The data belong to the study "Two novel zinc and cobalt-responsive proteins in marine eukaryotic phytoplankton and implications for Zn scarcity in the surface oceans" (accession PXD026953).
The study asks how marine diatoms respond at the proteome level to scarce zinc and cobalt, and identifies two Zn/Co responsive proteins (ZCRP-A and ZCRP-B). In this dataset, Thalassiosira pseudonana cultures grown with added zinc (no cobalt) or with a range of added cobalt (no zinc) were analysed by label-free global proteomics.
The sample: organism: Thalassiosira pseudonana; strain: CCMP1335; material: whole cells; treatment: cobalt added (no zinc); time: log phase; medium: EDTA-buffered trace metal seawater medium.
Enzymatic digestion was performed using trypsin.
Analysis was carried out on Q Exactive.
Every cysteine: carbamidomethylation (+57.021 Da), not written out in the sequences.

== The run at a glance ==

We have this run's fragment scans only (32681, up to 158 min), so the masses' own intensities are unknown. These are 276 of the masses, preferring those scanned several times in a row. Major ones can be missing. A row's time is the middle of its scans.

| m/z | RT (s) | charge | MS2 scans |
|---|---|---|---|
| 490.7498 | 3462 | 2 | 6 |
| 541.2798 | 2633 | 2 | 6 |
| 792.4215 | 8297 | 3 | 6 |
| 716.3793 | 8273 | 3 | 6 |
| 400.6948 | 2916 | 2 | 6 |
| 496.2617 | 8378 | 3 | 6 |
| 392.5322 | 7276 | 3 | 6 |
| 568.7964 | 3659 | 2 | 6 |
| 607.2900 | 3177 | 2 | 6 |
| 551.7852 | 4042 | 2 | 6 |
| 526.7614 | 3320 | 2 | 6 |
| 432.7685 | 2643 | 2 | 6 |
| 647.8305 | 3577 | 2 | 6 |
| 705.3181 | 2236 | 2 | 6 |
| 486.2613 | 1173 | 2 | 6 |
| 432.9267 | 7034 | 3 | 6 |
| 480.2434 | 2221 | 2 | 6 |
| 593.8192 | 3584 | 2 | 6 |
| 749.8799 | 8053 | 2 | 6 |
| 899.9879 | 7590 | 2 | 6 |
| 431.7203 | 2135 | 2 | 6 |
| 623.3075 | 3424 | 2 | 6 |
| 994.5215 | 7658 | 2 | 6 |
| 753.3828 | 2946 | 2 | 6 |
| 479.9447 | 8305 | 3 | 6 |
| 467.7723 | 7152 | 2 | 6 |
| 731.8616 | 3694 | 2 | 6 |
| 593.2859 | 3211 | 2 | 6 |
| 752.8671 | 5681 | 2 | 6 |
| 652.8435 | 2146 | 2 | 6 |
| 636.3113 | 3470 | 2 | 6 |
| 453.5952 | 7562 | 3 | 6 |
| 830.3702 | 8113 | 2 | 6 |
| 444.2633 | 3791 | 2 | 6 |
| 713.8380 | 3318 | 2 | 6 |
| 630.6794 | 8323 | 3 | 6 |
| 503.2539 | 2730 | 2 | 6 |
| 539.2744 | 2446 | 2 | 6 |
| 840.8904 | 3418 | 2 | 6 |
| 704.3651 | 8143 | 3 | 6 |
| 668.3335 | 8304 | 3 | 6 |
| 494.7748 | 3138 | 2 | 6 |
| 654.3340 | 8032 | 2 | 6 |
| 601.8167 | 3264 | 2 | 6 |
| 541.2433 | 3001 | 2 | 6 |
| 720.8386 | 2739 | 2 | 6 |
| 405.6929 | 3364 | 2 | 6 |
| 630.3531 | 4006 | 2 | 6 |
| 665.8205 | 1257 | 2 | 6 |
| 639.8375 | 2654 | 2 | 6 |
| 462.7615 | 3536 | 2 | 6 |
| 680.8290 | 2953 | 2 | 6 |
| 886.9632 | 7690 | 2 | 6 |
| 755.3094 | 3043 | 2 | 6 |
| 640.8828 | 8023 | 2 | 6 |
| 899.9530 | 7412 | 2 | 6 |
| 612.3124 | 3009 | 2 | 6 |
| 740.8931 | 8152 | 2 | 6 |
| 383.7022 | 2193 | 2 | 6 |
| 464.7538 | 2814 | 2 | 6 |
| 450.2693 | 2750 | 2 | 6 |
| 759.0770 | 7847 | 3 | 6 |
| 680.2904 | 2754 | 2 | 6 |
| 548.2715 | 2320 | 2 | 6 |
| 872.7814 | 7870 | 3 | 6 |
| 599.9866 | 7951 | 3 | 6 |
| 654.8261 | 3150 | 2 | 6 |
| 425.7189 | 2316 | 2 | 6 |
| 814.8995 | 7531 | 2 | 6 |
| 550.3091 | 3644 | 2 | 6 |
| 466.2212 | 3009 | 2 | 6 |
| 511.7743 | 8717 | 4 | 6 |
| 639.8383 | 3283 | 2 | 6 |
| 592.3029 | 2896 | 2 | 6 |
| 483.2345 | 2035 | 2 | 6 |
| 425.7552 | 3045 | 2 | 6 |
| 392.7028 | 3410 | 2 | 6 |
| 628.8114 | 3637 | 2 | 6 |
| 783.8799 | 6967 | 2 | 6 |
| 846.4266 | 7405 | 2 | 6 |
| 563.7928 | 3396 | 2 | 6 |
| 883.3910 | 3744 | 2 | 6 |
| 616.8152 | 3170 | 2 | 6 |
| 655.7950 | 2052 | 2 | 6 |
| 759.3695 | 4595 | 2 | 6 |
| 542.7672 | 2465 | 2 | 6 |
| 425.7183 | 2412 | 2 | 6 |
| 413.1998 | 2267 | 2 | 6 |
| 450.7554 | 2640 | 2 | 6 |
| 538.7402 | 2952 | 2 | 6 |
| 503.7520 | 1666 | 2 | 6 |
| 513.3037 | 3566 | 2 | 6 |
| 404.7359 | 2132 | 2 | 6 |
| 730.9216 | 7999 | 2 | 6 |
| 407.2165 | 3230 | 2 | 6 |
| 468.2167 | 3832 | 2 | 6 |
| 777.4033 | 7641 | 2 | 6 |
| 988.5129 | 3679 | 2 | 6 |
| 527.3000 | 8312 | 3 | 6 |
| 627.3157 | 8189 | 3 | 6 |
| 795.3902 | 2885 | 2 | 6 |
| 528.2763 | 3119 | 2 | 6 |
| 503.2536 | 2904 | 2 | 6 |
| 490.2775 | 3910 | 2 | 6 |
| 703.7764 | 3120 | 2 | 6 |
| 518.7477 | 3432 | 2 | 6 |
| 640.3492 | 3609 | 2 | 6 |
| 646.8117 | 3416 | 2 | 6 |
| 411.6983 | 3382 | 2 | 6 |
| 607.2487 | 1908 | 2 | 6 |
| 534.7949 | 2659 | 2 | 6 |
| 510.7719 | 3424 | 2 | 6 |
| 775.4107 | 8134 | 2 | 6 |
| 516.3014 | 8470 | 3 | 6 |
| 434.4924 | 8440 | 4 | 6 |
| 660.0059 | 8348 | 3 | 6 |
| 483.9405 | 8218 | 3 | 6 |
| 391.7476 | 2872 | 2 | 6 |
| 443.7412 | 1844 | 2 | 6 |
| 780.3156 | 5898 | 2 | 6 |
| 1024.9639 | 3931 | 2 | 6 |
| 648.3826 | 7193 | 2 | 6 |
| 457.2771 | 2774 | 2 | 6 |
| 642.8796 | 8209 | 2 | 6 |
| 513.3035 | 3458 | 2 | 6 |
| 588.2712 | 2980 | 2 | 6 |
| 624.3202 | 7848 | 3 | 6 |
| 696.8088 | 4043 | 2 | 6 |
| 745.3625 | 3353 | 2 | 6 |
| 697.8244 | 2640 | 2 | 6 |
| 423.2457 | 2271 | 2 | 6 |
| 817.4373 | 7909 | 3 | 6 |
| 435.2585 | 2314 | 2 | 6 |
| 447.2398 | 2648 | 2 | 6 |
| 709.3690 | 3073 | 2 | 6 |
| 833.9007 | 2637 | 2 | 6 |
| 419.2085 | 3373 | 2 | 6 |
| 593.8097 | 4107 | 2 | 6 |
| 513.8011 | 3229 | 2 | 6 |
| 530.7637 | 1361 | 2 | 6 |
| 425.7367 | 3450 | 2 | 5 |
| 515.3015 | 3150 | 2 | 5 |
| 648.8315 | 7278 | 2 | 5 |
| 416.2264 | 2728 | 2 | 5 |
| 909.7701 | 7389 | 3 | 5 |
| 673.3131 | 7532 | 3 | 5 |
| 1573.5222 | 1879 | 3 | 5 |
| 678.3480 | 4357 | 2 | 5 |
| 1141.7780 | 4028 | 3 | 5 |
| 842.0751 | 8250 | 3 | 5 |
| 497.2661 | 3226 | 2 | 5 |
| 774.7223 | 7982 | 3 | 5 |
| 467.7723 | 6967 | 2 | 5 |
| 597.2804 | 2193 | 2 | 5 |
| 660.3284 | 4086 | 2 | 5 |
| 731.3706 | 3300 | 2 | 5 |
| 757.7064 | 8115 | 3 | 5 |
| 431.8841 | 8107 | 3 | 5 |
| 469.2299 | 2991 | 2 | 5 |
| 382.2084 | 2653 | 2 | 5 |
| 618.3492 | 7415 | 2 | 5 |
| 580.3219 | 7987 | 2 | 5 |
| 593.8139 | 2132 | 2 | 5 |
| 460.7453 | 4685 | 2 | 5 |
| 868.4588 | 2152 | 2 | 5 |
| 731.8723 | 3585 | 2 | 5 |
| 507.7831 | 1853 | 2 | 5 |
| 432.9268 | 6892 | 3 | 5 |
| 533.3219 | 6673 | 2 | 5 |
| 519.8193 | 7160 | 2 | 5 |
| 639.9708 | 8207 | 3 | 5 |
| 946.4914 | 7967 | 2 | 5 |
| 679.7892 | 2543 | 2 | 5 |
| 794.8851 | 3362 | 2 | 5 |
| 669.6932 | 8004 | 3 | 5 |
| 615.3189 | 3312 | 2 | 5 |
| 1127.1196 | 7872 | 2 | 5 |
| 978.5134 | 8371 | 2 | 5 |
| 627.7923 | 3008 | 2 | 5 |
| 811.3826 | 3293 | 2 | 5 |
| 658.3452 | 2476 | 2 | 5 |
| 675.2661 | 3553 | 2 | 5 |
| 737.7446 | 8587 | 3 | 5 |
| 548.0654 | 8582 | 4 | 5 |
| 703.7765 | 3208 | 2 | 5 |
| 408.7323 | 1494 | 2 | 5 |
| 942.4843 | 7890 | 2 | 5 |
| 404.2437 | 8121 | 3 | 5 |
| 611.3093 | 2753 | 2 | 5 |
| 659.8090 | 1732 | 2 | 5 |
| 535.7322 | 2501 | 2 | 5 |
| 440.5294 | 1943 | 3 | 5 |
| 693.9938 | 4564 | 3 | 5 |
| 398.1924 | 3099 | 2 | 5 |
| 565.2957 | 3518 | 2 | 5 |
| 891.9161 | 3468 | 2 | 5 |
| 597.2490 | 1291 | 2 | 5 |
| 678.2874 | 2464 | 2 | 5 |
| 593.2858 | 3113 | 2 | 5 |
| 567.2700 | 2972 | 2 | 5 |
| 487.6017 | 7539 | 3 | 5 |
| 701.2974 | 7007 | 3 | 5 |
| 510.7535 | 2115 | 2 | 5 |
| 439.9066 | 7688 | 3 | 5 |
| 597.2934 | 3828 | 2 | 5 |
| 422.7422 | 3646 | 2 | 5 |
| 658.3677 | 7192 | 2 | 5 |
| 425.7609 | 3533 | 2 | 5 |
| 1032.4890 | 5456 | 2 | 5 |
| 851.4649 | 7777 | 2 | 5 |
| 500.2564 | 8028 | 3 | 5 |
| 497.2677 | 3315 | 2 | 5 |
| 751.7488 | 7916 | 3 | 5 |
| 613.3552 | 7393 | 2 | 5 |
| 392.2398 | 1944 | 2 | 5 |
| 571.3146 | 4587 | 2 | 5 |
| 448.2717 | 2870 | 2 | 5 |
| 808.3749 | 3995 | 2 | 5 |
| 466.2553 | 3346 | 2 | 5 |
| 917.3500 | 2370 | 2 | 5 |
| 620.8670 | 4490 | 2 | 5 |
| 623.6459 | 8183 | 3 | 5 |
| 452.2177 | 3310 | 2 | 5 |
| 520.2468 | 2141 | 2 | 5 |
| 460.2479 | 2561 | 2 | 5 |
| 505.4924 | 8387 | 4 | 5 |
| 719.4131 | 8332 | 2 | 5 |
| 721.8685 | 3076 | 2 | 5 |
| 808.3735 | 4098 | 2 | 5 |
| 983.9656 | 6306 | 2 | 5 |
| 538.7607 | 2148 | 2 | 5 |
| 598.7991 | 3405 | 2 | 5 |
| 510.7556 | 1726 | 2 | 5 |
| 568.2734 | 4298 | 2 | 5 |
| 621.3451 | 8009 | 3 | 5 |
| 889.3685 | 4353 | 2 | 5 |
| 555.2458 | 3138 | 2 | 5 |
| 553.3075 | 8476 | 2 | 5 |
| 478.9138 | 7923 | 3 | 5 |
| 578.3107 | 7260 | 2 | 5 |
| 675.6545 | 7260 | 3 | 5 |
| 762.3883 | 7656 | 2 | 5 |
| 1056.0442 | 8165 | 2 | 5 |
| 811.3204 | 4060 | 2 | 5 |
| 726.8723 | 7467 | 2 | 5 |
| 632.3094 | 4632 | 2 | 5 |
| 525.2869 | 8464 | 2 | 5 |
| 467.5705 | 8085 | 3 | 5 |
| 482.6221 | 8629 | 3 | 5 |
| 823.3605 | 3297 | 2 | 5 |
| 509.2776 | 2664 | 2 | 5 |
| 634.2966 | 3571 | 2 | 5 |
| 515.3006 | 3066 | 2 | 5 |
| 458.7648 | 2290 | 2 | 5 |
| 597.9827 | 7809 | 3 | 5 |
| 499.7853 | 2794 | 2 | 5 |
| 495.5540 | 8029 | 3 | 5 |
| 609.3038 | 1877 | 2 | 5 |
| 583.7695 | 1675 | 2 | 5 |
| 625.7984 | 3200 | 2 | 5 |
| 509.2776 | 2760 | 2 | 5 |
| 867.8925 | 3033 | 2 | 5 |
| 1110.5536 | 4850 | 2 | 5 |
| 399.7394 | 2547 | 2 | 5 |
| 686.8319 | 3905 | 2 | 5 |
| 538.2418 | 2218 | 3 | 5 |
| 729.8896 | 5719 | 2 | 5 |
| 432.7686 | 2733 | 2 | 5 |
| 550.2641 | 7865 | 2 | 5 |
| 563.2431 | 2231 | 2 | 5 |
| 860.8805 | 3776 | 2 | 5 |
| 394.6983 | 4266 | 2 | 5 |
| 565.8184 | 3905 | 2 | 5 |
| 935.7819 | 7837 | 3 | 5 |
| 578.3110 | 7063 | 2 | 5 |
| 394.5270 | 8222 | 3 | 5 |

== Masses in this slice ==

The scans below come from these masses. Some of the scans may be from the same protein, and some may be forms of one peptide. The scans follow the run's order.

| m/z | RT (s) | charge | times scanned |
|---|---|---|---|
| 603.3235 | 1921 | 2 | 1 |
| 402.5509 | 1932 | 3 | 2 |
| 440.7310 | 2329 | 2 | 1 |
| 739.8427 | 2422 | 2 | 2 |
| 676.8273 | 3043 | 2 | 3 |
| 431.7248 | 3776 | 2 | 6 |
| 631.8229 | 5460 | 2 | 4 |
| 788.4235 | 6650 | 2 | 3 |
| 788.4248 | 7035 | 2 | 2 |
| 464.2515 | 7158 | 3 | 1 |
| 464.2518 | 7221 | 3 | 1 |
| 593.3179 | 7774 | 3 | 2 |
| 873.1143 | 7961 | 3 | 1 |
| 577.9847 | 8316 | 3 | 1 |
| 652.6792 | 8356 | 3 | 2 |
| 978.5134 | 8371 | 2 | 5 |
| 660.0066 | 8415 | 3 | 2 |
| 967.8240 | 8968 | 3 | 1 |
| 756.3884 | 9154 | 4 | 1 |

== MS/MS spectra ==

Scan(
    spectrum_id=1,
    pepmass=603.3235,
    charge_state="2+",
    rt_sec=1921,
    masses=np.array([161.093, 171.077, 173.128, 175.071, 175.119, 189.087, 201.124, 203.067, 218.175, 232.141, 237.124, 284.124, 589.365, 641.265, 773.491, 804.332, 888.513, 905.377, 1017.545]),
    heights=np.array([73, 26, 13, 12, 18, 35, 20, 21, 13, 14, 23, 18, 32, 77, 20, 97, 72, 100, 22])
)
Peak annotations:
| m/z | ion |
|---|---|
| 161.093 | a2 |
| 171.077 | b2-H2O |
| 189.087 | b2 |
| 589.365 | y5 |
| 773.491 | y7 |
| 888.513 | y8 |
| 1017.545 | y9 |
What it could be:
1) TSEDAINSIKK (90%)
Source protein: Thiazole synthase (thiG, A0T103, Thalassiosira pseudonana)

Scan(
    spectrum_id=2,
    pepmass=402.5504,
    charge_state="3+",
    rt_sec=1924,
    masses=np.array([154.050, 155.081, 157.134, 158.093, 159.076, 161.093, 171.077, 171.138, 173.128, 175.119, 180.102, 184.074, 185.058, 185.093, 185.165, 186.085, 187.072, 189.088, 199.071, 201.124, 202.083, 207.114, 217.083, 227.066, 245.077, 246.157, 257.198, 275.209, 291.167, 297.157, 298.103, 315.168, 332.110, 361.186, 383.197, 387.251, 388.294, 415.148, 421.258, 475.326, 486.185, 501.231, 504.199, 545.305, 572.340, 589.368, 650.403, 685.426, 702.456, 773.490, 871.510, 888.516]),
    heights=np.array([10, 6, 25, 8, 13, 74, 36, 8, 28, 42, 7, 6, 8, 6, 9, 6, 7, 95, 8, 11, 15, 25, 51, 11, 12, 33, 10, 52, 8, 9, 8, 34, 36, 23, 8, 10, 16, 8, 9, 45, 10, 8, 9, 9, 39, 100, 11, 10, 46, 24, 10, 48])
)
The same neutral mass as scan 1, at another charge and at about the same time. The peaks in common include that scan's b2, y5, y7 and y8.
Peak annotations:
| m/z | ion |
|---|---|
| 159.076 | internal DA-CO |
| 161.093 | a2 |
| 171.077 | b2-H2O |
| 173.128 | internal SI-CO |
| 184.074 | internal NS-H2O |
| 187.072 | internal DA |
| 189.088 | b2 |
| 199.071 | internal SE-H2O |
| 201.124 | internal SI |
| 202.083 | internal NS |
| 217.083 | internal SE |
| 227.066 | internal ED-H2O |
| 245.077 | internal ED |
| 257.198 | y2-H2O |
| 275.209 | y2 |
| 297.157 | internal INS-H2O |
| 315.168 | internal INS |
| 332.110 | internal SED |
| 387.251 | y7^2 |
| 388.294 | y3 |
| 415.148 | b4-H2O |
| 475.326 | y4 |
| 486.185 | b5-H2O |
| 504.199 | b5 |
| 572.340 | y5-NH3 |
| 589.368 | y5 |
| 685.426 | y6-NH3 |
| 702.456 | y6 |
| 773.490 | y7 |
| 888.516 | y8 |
What it could be:
1) TSEDAINSIKK (99%)
Source protein: Thiazole synthase (thiG, A0T103, Thalassiosira pseudonana)

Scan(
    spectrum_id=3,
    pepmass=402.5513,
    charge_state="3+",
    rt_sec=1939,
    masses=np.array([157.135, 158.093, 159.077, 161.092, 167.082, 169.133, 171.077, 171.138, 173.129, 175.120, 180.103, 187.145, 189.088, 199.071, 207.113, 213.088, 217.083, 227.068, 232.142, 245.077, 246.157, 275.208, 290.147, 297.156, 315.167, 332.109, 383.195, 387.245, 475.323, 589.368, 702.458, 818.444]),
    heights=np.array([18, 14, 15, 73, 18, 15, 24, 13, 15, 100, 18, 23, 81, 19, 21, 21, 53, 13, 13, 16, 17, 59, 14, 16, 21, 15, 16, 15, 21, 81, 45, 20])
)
The same precursor as scan 2 and at about the same time. Recurring here: scan 2's b2, y2, y4, y5, y6 and y7^2.
Peak annotations:
| m/z | ion |
|---|---|
| 161.092 | a2 |
| 171.077 | b2-H2O |
| 189.088 | b2 |
| 199.071 | internal SE-H2O |
| 217.083 | internal SE |
| 227.068 | internal ED-H2O |
| 245.077 | internal ED |
| 275.208 | y2 |
| 297.156 | internal INS-H2O |
| 315.167 | internal INS |
| 332.109 | internal SED |
| 387.245 | y7^2 |
| 475.323 | y4 |
| 589.368 | y5 |
| 702.458 | y6 |
What it could be:
1) TSEDAINSIKK (99%)
Source protein: Thiazole synthase (thiG, A0T103, Thalassiosira pseudonana)

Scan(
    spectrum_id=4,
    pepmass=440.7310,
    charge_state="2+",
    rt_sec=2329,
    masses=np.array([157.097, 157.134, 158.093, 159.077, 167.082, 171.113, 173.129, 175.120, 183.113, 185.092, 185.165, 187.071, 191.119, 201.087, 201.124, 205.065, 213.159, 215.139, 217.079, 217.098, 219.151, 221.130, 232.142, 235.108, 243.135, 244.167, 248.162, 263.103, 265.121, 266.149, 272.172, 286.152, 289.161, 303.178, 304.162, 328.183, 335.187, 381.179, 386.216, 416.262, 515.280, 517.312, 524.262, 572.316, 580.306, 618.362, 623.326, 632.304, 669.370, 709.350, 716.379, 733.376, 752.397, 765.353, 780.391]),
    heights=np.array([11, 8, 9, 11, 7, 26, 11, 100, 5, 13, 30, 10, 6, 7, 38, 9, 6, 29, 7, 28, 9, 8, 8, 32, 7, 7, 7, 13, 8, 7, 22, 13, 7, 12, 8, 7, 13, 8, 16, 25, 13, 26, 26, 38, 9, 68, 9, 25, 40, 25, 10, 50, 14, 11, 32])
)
Peak annotations:
| m/z | ion |
|---|---|
| 158.093 | y1-NH3 |
| 175.120 | y1 |
| 235.108 | a2 |
| 263.103 | b2 |
| 286.152 | y2-NH3 |
| 303.178 | y2 |
| 416.262 | y3 |
| 517.312 | y4 |
| 618.362 | y5 |
What it could be:
1) FDTTIQR (98%)
Source protein: Uncharacterized protein (THAPSDRAFT_30919, B8BSH0, Thalassiosira pseudonana)

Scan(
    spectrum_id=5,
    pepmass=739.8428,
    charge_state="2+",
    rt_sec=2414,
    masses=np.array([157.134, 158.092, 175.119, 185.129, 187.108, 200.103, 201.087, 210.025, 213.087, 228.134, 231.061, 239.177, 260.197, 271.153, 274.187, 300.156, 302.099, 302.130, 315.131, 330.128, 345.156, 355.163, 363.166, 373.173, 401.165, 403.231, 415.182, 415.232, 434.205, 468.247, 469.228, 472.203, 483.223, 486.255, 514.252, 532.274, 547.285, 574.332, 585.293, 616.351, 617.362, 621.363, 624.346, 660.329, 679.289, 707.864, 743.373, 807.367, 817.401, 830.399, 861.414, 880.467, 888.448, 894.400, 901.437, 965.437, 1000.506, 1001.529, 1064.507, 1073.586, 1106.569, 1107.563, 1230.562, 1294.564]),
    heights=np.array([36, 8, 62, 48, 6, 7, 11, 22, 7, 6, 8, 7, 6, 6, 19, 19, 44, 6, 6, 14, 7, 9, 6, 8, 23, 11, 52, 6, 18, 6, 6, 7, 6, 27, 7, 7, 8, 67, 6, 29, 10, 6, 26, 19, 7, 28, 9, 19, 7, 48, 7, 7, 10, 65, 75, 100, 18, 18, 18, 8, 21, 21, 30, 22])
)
Peak annotations:
| m/z | ion |
|---|---|
| 157.134 | a2 |
| 158.092 | y1-NH3 |
| 175.119 | y1 |
| 185.129 | b2 |
| 231.061 | internal DD |
| 274.187 | y2 |
| 300.156 | b3 |
| 302.099 | internal ADD |
| 330.128 | internal DDV |
| 373.173 | internal DVAS |
| 401.165 | internal ADDV |
| 403.231 | y3 |
| 415.182 | b4 |
| 483.223 | y8^2 |
| 486.255 | a5 |
| 514.252 | b5 |
| 532.274 | y4 |
| 585.293 | b6 |
| 660.329 | y5 |
| 743.373 | y6-CH4SO |
| 807.367 | y6 |
| 830.399 | y7-CH4SO |
| 894.400 | y7 |
| 901.437 | y8-CH4SO |
| 965.437 | y8 |
| 1000.506 | y9-CH4SO |
| 1064.507 | y9 |
| 1230.562 | y11-CH4SO |
| 1294.564 | y11 |
What it could be:
1) LADDVASM[Oxidation]QEEVR (99%)
Source protein: PBP domain-containing protein (THAPSDRAFT_262506, B8C2R7, Thalassiosira pseudonana)

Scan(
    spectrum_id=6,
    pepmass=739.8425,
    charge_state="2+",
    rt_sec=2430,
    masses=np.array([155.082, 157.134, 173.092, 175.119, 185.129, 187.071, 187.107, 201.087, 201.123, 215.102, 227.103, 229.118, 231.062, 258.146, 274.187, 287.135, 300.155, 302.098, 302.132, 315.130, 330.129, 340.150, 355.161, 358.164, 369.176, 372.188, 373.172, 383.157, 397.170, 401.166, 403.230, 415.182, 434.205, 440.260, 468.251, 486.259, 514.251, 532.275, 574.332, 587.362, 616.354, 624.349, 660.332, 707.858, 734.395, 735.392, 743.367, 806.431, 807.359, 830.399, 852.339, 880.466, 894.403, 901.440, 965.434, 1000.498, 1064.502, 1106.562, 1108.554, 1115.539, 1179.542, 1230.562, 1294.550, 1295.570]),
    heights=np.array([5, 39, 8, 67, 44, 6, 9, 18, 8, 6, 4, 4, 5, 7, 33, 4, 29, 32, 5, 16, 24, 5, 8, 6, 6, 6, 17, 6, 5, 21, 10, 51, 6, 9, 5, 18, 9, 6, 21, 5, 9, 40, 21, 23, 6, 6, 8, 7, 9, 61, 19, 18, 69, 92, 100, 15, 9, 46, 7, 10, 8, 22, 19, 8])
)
Same precursor as scan 5 and at about the same time. Recurring here: that scan's y3, y4, y5, y6, y7, y8, y9 and y11.
Peak annotations:
| m/z | ion |
|---|---|
| 157.134 | a2 |
| 175.119 | y1 |
| 185.129 | b2 |
| 187.071 | internal AD |
| 187.107 | internal DV-CO |
| 201.123 | internal EV-CO |
| 215.102 | internal DV |
| 229.118 | internal EV |
| 231.062 | internal DD |
| 258.146 | internal VAS |
| 274.187 | y2 |
| 300.155 | b3 |
| 302.098 | internal ADD |
| 330.129 | internal DDV |
| 373.172 | internal DVAS |
| 397.170 | b4-H2O |
| 401.166 | internal ADDV |
| 403.230 | y3 |
| 415.182 | b4 |
| 486.259 | a5 |
| 514.251 | b5 |
| 532.275 | y4 |
| 660.332 | y5 |
| 743.367 | y6-CH4SO |
| 807.359 | y6 |
| 830.399 | y7-CH4SO |
| 894.403 | y7 |
| 901.440 | y8-CH4SO |
| 965.434 | y8 |
| 1064.502 | y9 |
| 1115.539 | y10-CH4SO |
| 1179.542 | y10 |
| 1230.562 | y11-CH4SO |
| 1294.550 | y11 |
What it could be:
1) LADDVASM[Oxidation]QEEVR (99%)
Source protein: PBP domain-containing protein (THAPSDRAFT_262506, B8C2R7, Thalassiosira pseudonana)

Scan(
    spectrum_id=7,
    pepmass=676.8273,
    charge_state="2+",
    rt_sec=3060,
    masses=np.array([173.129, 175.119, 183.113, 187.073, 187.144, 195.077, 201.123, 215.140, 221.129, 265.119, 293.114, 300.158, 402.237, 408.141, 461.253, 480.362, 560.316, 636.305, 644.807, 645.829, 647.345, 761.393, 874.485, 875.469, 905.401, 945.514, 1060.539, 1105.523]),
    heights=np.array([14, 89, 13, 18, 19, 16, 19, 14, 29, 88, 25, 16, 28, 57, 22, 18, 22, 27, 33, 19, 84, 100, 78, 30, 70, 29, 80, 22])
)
Peak annotations:
| m/z | ion |
|---|---|
| 175.119 | y1 |
| 187.073 | internal DA |
| 265.119 | a2 |
| 293.114 | b2 |
| 300.158 | internal DAL |
| 408.141 | b3 |
| 461.253 | y4 |
| 560.316 | y5 |
| 647.345 | y6 |
| 761.393 | y7 |
| 945.514 | y9 |
| 1060.539 | y10 |
What it could be:
1) YEDALNSVQSAR (99%)
Source protein: Uncharacterized protein (THAPSDRAFT_6610, B8C4T7, Thalassiosira pseudonana)

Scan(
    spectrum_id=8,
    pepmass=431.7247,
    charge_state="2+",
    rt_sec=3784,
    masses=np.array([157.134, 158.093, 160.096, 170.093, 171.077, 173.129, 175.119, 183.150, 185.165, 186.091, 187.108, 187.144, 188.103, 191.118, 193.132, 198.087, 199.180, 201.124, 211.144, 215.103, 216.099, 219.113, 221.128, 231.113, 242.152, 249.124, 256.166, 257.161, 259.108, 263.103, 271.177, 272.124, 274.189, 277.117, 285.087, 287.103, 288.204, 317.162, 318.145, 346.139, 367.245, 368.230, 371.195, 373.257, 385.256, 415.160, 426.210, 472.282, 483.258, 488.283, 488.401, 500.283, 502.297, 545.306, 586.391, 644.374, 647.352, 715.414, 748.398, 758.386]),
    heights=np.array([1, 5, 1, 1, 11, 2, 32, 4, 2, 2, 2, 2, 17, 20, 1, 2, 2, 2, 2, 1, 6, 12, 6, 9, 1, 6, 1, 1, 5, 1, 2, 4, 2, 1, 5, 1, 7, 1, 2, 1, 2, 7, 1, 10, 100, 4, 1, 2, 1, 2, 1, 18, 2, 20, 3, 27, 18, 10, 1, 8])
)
Peak annotations:
| m/z | ion |
|---|---|
| 158.093 | y1-NH3 |
| 175.119 | y1 |
| 183.150 | internal PL-CO |
| 188.103 | a2 |
| 198.087 | b2-H2O |
| 211.144 | internal PL |
| 216.099 | b2 |
| 221.128 | internal TF-CO |
| 231.113 | internal TF-H2O |
| 249.124 | internal TF |
| 263.103 | internal FD |
| 271.177 | y2-NH3 |
| 288.204 | y2 |
| 346.139 | b3-NH3 |
| 367.245 | y3-H2O |
| 368.230 | y3-NH3 |
| 385.256 | y3 |
| 483.258 | y4-NH3 |
| 500.283 | y4 |
| 647.352 | y5 |
| 748.398 | y6 |
What it could be:
1) NTFDPLR (99%)
Source protein: Thiazole synthase (thiG, A0T103, Thalassiosira pseudonana)

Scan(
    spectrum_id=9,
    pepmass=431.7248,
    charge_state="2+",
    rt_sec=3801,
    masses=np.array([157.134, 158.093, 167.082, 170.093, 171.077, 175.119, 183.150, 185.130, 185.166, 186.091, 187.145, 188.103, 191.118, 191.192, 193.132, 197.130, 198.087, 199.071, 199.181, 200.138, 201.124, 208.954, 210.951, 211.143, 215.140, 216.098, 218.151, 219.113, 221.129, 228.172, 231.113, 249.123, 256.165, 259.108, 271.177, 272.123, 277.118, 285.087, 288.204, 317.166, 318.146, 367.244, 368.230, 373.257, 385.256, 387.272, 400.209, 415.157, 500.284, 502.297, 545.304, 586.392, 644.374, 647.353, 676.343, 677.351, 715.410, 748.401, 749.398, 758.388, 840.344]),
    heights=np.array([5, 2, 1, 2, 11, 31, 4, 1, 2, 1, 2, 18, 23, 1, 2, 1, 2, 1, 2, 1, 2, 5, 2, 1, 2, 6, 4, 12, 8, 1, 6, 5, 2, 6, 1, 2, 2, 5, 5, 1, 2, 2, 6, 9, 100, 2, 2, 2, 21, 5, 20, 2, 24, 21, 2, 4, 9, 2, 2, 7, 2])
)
The same precursor as scan 8 and at about the same time. Shared peaks include scan 8's b2, y1, y2, y3, y4, y5 and y6.
Peak annotations:
| m/z | ion |
|---|---|
| 158.093 | y1-NH3 |
| 175.119 | y1 |
| 183.150 | internal PL-CO |
| 188.103 | a2 |
| 198.087 | b2-H2O |
| 199.071 | b2-NH3 |
| 211.143 | internal PL |
| 216.098 | b2 |
| 221.129 | internal TF-CO |
| 231.113 | internal TF-H2O |
| 249.123 | internal TF |
| 271.177 | y2-NH3 |
| 288.204 | y2 |
| 367.244 | y3-H2O |
| 368.230 | y3-NH3 |
| 385.256 | y3 |
| 500.284 | y4 |
| 647.353 | y5 |
| 748.401 | y6 |
What it could be:
1) NTFDPLR (99%)
Source protein: Thiazole synthase (thiG, A0T103, Thalassiosira pseudonana)

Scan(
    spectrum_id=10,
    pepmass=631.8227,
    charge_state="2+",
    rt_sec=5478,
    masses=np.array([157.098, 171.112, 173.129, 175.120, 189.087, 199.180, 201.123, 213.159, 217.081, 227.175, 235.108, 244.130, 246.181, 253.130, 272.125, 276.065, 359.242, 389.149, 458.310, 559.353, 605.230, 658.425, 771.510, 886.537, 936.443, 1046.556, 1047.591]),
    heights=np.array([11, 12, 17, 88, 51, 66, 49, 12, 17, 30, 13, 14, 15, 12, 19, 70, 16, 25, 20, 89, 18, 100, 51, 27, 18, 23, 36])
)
Peak annotations:
| m/z | ion |
|---|---|
| 171.112 | internal VA |
| 173.129 | internal VT-CO |
| 175.120 | y1 |
| 189.087 | a2 |
| 201.123 | internal VT |
| 213.159 | internal IV |
| 217.081 | b2 |
| 276.065 | internal CD |
| 359.242 | y3 |
| 389.149 | internal CDI |
| 458.310 | y4 |
| 559.353 | y5 |
| 605.230 | b5 |
| 658.425 | y6 |
| 771.510 | y7 |
| 886.537 | y8 |
| 1046.556 | y9 |
What it could be:
1) SECDIVTVAIR (99%)
Source protein: Thiazole synthase (thiG, A0T103, Thalassiosira pseudonana)

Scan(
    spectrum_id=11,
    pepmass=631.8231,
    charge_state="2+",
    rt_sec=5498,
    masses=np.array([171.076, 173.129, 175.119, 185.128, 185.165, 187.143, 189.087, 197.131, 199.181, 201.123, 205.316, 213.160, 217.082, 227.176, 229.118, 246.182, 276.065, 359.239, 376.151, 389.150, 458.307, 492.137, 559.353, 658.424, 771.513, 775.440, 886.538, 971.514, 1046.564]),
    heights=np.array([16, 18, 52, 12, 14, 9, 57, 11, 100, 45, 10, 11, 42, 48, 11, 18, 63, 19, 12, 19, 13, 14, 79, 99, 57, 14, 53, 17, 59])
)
The same precursor as scan 10 and at about the same time. Shared peaks include that scan's y1, y3, y4, y5, y6, y7, y8 and y9.
Peak annotations:
| m/z | ion |
|---|---|
| 173.129 | internal VT-CO |
| 175.119 | y1 |
| 185.128 | internal AI |
| 185.165 | internal IV-CO |
| 189.087 | a2 |
| 201.123 | internal VT |
| 213.160 | internal IV |
| 217.082 | b2 |
| 229.118 | internal DI |
| 276.065 | internal CD |
| 359.239 | y3 |
| 389.150 | internal CDI |
| 458.307 | y4 |
| 492.137 | b4 |
| 559.353 | y5 |
| 658.424 | y6 |
| 771.513 | y7 |
| 886.538 | y8 |
| 1046.564 | y9 |
What it could be:
1) SECDIVTVAIR (99%)
Source protein: Thiazole synthase (thiG, A0T103, Thalassiosira pseudonana)

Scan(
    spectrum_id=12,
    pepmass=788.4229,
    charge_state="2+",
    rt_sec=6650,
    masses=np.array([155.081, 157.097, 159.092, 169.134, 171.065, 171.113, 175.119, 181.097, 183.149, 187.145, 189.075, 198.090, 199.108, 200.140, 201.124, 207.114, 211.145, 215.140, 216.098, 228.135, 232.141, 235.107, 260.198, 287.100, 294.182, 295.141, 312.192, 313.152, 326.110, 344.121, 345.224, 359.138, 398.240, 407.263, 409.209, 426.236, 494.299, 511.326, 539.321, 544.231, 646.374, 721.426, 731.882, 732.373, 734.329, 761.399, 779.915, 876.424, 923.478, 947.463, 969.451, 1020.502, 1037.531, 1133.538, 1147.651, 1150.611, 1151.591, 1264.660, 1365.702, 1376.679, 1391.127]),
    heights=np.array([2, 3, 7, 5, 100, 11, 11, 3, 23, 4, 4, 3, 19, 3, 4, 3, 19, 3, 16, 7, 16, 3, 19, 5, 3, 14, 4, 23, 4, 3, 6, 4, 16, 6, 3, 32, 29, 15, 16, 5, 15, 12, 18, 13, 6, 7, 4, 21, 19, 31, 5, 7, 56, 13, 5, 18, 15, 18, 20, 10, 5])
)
Peak annotations:
| m/z | ion |
|---|---|
| 171.113 | internal PT-CO |
| 181.097 | internal PT-H2O |
| 183.149 | a2 |
| 198.090 | internal TN-H2O |
| 199.108 | internal PT |
| 200.140 | internal NI-CO |
| 201.124 | internal IS |
| 207.114 | internal SF-CO |
| 211.145 | b2 |
| 216.098 | internal TN |
| 228.135 | internal NI |
| 235.107 | internal SF |
| 260.198 | y2 |
| 294.182 | b3-H2O |
| 295.141 | internal PTN-H2O |
| 312.192 | b3 |
| 313.152 | internal PTN |
| 398.240 | a4 |
| 407.263 | y3 |
| 409.209 | b4-NH3 |
| 426.236 | b4 |
| 494.299 | y4 |
| 511.326 | a5 |
| 539.321 | b5 |
| 721.426 | y6 |
| 731.882 | y13^2 |
| 779.915 | p-NH3^2 |
| 923.478 | y8 |
| 1020.502 | y9-NH3 |
| 1037.531 | y9 |
| 1150.611 | y10 |
| 1264.660 | y11 |
| 1365.702 | y12 |
What it could be:
1) LPTNINSDNISFLK (99%)
Source protein: Thiazole synthase (thiG, A0T103, Thalassiosira pseudonana)
Probably co-isolated: VGGGGDWADDGLMIGR [z=2] - b2 157.097, y1 175.119, y2 232.141, y3 345.224, y6 646.374, y7 761.399, y8 876.424, y9 947.463, y10 1133.538

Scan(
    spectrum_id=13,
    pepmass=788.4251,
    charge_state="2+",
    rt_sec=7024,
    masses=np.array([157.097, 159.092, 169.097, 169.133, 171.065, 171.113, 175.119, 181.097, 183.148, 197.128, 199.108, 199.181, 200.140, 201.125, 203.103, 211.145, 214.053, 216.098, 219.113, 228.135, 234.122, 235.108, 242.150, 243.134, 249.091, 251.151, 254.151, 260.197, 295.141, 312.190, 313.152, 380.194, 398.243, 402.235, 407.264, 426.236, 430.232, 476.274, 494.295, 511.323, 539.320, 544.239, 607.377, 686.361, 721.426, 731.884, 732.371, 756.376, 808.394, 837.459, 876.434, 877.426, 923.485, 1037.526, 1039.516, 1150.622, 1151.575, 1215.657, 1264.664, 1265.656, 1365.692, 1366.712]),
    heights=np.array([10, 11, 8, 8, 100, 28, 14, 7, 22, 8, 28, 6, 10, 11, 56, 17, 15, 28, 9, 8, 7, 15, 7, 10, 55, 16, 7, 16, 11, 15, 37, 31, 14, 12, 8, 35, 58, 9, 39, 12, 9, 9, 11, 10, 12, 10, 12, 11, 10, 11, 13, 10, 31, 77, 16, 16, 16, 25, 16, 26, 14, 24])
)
Same precursor as scan 12, but 6 min later. Shared peaks include scan 12's y4, y6, y8, y9, y10, y11, y12 and y13^2.
Peak annotations:
| m/z | ion |
|---|---|
| 183.148 | a2 |
| 211.145 | b2 |
| 260.197 | y2 |
| 295.141 | internal PTN-H2O |
| 312.190 | b3 |
| 313.152 | internal PTN |
| 398.243 | a4 |
| 407.264 | y3 |
| 426.236 | b4 |
| 494.295 | y4 |
| 511.323 | a5 |
| 539.320 | b5 |
| 607.377 | y5 |
| 721.426 | y6 |
| 731.884 | y13^2 |
| 923.485 | y8 |
| 1037.526 | y9 |
| 1150.622 | y10 |
| 1151.575 | b11-H2O |
| 1264.664 | y11 |
| 1365.692 | y12 |
What it could be:
1) LPTNINSDNISFLK (99%)
Source protein: Thiazole synthase (thiG, A0T103, Thalassiosira pseudonana)

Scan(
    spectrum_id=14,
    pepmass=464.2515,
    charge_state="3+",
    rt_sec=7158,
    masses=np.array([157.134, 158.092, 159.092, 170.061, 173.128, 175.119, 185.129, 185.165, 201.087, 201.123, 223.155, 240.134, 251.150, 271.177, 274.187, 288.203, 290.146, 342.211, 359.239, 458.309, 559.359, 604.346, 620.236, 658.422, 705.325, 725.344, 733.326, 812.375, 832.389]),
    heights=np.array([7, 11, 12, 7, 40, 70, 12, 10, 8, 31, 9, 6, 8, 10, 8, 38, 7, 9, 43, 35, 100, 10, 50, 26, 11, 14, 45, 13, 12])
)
Relative to scan 11, this peptide measures about 128.10 Da heavier. The peaks in common include that scan's y1, y3, y4, y5 and y6. Moved by the same mass: that scan's b4 to 620.236 (b5 here).
Peak annotations:
| m/z | ion |
|---|---|
| 157.134 | internal AI-CO |
| 158.092 | y1-NH3 |
| 173.128 | internal VT-CO |
| 175.119 | y1 |
| 185.129 | internal AI |
| 201.123 | internal VT |
| 271.177 | y2-NH3 |
| 288.203 | y2 |
| 342.211 | y3-NH3 |
| 359.239 | y3 |
| 458.309 | y4 |
| 559.359 | y5 |
| 620.236 | b5 |
| 658.422 | y6 |
| 705.325 | a6 |
| 733.326 | b6 |
| 832.389 | b7 |
What it could be:
1) KSECDIVTVAIR (99%)
Source protein: Thiazole synthase (thiG, A0T103, Thalassiosira pseudonana)

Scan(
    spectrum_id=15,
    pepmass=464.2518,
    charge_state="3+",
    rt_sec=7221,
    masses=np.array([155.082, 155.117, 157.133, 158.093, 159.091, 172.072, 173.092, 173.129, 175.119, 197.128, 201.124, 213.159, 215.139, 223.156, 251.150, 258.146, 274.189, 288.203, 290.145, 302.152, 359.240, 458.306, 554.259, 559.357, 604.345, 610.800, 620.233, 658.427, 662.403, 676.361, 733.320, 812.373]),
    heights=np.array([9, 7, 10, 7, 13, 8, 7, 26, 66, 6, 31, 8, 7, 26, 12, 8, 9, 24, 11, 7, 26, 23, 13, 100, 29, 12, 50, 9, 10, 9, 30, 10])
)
The same precursor as scan 14. Shared peaks include scan 14's b5, b6, y1, y2, y3, y4, y5 and y6.
Peak annotations:
| m/z | ion |
|---|---|
| 158.093 | y1-NH3 |
| 173.092 | b3^2 |
| 173.129 | internal VT-CO |
| 175.119 | y1 |
| 201.124 | internal VT |
| 213.159 | internal IV |
| 288.203 | y2 |
| 359.240 | y3 |
| 458.306 | y4 |
| 559.357 | y5 |
| 620.233 | b5 |
| 658.427 | y6 |
| 733.320 | b6 |
What it could be:
1) KSECDIVTVAIR (99%)
Source protein: Thiazole synthase (thiG, A0T103, Thalassiosira pseudonana)

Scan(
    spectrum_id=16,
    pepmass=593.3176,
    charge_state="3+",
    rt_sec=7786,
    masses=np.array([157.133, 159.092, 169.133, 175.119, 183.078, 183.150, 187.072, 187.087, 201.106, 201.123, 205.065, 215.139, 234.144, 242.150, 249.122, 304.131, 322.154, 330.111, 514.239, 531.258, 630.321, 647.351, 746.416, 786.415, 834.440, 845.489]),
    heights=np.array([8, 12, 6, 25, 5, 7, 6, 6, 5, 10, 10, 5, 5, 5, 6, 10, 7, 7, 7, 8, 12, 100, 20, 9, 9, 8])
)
Peak annotations:
| m/z | ion |
|---|---|
| 175.119 | y1 |
| 183.078 | b2-NH3 |
| 205.065 | internal GM[Oxidation] |
| 304.131 | internal VGM[Oxidation] |
| 330.111 | b3-NH3 |
| 514.239 | b5-NH3 |
| 531.258 | b5 |
| 630.321 | b6 |
| 647.351 | y5 |
| 746.416 | y6 |
| 786.415 | b8 |
| 845.489 | y7 |
What it could be:
1) QAM[Oxidation]LAVVGM[Oxidation]VVPEFVR (90%)
Source protein: Photosystem I light harvesting protein (lhcA, B8LE61, Thalassiosira pseudonana)

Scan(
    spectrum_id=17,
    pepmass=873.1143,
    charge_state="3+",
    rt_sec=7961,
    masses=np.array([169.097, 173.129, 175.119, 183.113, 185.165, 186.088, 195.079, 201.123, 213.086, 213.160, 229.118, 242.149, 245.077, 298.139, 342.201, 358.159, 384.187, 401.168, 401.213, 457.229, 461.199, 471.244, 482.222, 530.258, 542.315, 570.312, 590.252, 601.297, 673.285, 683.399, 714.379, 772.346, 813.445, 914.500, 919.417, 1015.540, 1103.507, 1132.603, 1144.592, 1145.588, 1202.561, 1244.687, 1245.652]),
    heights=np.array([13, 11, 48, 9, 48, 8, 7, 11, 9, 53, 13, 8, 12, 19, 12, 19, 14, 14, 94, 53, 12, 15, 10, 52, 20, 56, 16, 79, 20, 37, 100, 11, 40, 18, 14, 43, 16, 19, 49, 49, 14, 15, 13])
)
Peak annotations: no ion series assigned
What it could be: no confident match

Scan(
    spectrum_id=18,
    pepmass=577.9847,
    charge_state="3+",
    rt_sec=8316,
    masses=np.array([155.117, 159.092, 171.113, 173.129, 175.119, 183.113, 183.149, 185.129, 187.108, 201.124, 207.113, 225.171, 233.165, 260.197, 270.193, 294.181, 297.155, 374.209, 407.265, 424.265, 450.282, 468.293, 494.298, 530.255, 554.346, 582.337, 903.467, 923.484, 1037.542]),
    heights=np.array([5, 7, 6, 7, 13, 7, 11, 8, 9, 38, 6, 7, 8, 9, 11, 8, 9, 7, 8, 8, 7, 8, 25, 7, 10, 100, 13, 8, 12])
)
Against scan 13, the neutral mass is about 156.10 Da heavier. The peaks in common include scan 13's y2, y3, y4 and y8. Shifted by that mass: that scan's b3 to 468.293 (b4 here), b4 to 582.337 (b5 here).
Peak annotations:
| m/z | ion |
|---|---|
| 173.129 | internal IS-CO |
| 175.119 | b3-H2O^2 |
| 183.113 | internal IS-H2O |
| 201.124 | internal IS |
| 260.197 | y2 |
| 270.193 | b2 |
| 407.265 | y3 |
| 450.282 | b4-H2O |
| 468.293 | b4 |
| 494.298 | y4 |
| 554.346 | a5 |
| 582.337 | b5 |
| 923.484 | y8 |
What it could be:
1) RLPTNINSDNISFLK (99%)
Source protein: Thiazole synthase (thiG, A0T103, Thalassiosira pseudonana)

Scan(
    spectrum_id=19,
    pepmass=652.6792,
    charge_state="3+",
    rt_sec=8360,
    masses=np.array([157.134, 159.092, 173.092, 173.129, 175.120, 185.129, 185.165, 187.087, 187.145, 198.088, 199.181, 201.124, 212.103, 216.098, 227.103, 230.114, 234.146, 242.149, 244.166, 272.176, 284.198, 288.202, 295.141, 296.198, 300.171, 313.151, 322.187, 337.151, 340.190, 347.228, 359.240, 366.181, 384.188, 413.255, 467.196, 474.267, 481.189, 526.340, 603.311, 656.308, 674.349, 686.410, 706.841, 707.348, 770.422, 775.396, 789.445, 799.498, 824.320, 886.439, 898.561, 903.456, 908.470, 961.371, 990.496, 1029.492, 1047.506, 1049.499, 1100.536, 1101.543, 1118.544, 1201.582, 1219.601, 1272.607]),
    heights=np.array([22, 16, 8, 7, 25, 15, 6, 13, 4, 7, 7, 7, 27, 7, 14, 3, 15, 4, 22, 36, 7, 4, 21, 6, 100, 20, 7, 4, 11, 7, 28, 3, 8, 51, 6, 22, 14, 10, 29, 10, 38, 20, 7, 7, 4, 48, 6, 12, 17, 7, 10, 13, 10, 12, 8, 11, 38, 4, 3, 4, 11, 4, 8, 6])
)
Peak annotations:
| m/z | ion |
|---|---|
| 157.134 | internal AI-CO |
| 159.092 | W immonium |
| 173.092 | internal TA |
| 175.120 | y1 |
| 185.129 | internal AI |
| 198.088 | internal NT-H2O |
| 212.103 | internal PN |
| 216.098 | internal NT |
| 230.114 | internal QT |
| 272.176 | a2 |
| 288.202 | y2 |
| 295.141 | internal PNT-H2O |
| 300.171 | b2 |
| 313.151 | internal PNT |
| 359.240 | y3 |
| 384.188 | internal PNTA |
| 413.255 | b3 |
| 474.267 | y4 |
| 526.340 | b4 |
| 603.311 | y5 |
| 674.349 | y6 |
| 706.841 | y14-H2O^2 |
| 707.348 | y14-H2O^2 M+1 |
| 775.396 | y7 |
| 903.456 | y8 |
| 990.496 | y9 |
| 1029.492 | y10-H2O |
| 1047.506 | y10 |
| 1100.536 | y11-H2O |
| 1101.543 | y11-H2O M+1 |
| 1118.544 | y11 |
| 1201.582 | y12-H2O |
| 1219.601 | y12 |
What it could be:
1) LWLLPNTAGSQTAEDAIR (99%)
Source protein: Thiazole synthase (thiG, A0T103, Thalassiosira pseudonana)

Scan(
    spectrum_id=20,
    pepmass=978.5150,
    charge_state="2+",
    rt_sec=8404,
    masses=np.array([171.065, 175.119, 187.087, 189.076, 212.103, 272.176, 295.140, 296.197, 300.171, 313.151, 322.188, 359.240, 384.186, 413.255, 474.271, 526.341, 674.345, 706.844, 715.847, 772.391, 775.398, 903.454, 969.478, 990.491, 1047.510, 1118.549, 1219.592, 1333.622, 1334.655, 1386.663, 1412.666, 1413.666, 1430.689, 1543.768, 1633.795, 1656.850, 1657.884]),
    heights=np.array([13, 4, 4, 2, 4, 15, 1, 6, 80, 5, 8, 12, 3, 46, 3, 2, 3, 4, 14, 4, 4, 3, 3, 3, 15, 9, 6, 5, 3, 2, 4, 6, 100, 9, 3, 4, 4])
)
The same neutral mass as scan 19, in a different charge state. Shared peaks include that scan's y4, y6, y7, y8, y9, y10, y11 and y12.
Peak annotations:
| m/z | ion |
|---|---|
| 175.119 | y1 |
| 212.103 | internal PN |
| 272.176 | a2 |
| 295.140 | internal PNT-H2O |
| 300.171 | b2 |
| 313.151 | internal PNT |
| 359.240 | y3 |
| 384.186 | internal PNTA |
| 413.255 | b3 |
| 474.271 | y4 |
| 526.341 | b4 |
| 674.345 | y6 |
| 706.844 | y14-H2O^2 |
| 715.847 | y14^2 |
| 772.391 | y15^2 |
| 775.398 | y7 |
| 903.454 | y8 |
| 990.491 | y9 |
| 1047.510 | y10 |
| 1118.549 | y11 |
| 1219.592 | y12 |
| 1333.622 | y13 |
| 1412.666 | y14-H2O |
| 1413.666 | y14-NH3 |
| 1430.689 | y14 |
| 1543.768 | y15 |
| 1656.850 | y16 |
What it could be:
1) LWLLPNTAGSQTAEDAIR (99%)
Source protein: Thiazole synthase (thiG, A0T103, Thalassiosira pseudonana)

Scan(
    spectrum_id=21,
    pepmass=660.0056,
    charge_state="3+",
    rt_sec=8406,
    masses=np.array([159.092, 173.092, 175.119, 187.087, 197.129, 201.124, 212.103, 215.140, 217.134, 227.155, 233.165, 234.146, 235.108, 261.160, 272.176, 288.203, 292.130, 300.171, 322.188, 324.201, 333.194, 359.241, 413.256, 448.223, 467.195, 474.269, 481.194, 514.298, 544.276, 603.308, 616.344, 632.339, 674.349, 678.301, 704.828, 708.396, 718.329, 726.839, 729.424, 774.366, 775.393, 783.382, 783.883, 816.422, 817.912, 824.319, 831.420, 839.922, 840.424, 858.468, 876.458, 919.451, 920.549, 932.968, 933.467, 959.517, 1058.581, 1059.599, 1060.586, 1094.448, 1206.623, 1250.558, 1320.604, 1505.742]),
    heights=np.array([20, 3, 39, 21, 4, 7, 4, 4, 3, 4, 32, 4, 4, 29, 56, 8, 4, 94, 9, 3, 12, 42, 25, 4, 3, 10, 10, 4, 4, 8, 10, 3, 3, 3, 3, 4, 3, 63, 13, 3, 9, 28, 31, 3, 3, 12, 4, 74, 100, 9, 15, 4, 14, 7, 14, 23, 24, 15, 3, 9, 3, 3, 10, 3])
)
Peak annotations: no ion series assigned
What it could be: unknown

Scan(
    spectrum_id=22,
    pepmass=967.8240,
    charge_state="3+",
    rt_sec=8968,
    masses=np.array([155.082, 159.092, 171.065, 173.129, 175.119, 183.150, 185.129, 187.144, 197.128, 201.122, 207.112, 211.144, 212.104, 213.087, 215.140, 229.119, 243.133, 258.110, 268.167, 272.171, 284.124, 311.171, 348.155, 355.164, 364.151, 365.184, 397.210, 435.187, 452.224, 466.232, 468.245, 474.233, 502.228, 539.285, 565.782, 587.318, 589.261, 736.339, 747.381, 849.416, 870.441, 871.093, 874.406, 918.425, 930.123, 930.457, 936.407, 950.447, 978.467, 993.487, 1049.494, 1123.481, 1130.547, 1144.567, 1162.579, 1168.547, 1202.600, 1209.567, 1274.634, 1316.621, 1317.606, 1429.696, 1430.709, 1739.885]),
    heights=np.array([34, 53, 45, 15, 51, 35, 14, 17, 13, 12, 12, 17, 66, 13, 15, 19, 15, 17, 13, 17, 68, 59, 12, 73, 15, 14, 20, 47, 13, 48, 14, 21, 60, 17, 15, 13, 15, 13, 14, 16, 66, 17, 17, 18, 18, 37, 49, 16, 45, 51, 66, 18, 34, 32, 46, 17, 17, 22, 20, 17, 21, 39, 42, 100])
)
Peak annotations:
| m/z | ion |
|---|---|
| 183.150 | a2 |
| 211.144 | b2 |
| 258.110 | internal GEA |
| 268.167 | b3 |
| 284.124 | internal PGE |
| 311.171 | internal PNV |
| 348.155 | y3-NH3 |
| 355.164 | internal PGEA |
| 364.151 | internal SFE |
| 365.184 | y3 |
| 397.210 | b4 |
| 435.187 | internal EAFS |
| 466.232 | y4 |
| 468.245 | b5 |
| 502.228 | internal PGEAF |
| 539.285 | internal PNVLD |
| 565.782 | y10^2 |
| 589.261 | internal PGEAFS |
| 849.416 | b8 |
| 870.441 | y16^2 |
| 930.123 | y26^3 |
| 930.457 | y26^3 M+1 |
| 978.467 | b9 |
| 993.487 | y9 |
| 1049.494 | b10 |
| 1130.547 | y10 |
| 1144.567 | b11-H2O |
| 1162.579 | b11 |
| 1316.621 | y12 |
| 1429.696 | y13 |
| 1430.709 | y13 M+1 |
| 1739.885 | y16 |
What it could be:
1) IPGEAFSFEAIPNVLDAHDALLDTSMK (90%)
Source protein: Photosystem I light harvesting protein (lhcA, B8LE61, Thalassiosira pseudonana)

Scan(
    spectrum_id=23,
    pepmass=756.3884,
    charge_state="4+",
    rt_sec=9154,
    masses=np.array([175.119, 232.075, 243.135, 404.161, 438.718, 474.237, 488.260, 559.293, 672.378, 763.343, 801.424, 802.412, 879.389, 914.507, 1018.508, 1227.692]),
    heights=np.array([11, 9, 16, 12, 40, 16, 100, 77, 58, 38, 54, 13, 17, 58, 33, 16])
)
Peak annotations:
| m/z | ion |
|---|---|
| 175.119 | y1 |
| 232.075 | internal CA |
| 243.135 | internal LE |
| 404.161 | b5 |
| 488.260 | y5 |
| 559.293 | y6 |
| 672.378 | y7 |
| 763.343 | b8 |
| 801.424 | y8 |
| 914.507 | y9 |
| 1018.508 | b11 |
What it could be:
1) M[Oxidation]GAGAPVYLAAVLEYLCAEILELAGNAAR (90%)
Source protein: Histone H2A (THAPSDRAFT_19793, B8C3R9, Thalassiosira pseudonana)

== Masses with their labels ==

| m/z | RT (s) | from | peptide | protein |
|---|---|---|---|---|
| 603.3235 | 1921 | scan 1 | TSEDAINSIKK | thiG |
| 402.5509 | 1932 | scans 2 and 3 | TSEDAINSIKK | thiG |
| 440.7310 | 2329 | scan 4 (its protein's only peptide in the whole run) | FDTTIQR | Uncharacterized protein (B8BSH0) (rests on one peptide) |
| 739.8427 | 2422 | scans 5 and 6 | LADDVASM[Oxidation]QEEVR | PBP domain-containing protein (B8C2R7) |
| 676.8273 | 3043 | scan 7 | YEDALNSVQSAR | Uncharacterized protein (B8C4T7) |
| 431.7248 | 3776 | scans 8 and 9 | NTFDPLR | thiG |
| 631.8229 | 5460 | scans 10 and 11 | SECDIVTVAIR | thiG |
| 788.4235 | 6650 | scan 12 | LPTNINSDNISFLK | thiG |
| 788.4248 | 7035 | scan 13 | LPTNINSDNISFLK | thiG |
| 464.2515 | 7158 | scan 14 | KSECDIVTVAIR | thiG |
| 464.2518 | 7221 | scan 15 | KSECDIVTVAIR | thiG |
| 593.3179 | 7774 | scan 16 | QAM[Oxidation]LAVVGM[Oxidation]VVPEFVR | lhcA |
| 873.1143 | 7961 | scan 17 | not assigned | - |
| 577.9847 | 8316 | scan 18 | RLPTNINSDNISFLK | thiG |
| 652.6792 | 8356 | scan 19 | LWLLPNTAGSQTAEDAIR | thiG |
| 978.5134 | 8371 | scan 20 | LWLLPNTAGSQTAEDAIR | thiG |
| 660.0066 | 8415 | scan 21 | not assigned | - |
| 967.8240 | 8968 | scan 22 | IPGEAFSFEAIPNVLDAHDALLDTSMK | lhcA |
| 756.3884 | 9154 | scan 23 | M[Oxidation]GAGAPVYLAAVLEYLCAEILELAGNAAR | Histone H2A (B8C3R9) |

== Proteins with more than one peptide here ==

- Scans 1, 2, 3, 8, 9, 10, 11, 12, 13, 14, 15, 18, 19 and 20: 7 peptides of Thiazole synthase (thiG, A0T103, Thalassiosira pseudonana). These scans cover residues 3-9, 28-64 and 71-88 of its 269 residues.
- Scans 16 and 22: 2 peptides of Photosystem I light harvesting protein (lhcA, B8LE61, Thalassiosira pseudonana). These scans cover residues 27-69 of its 145 residues.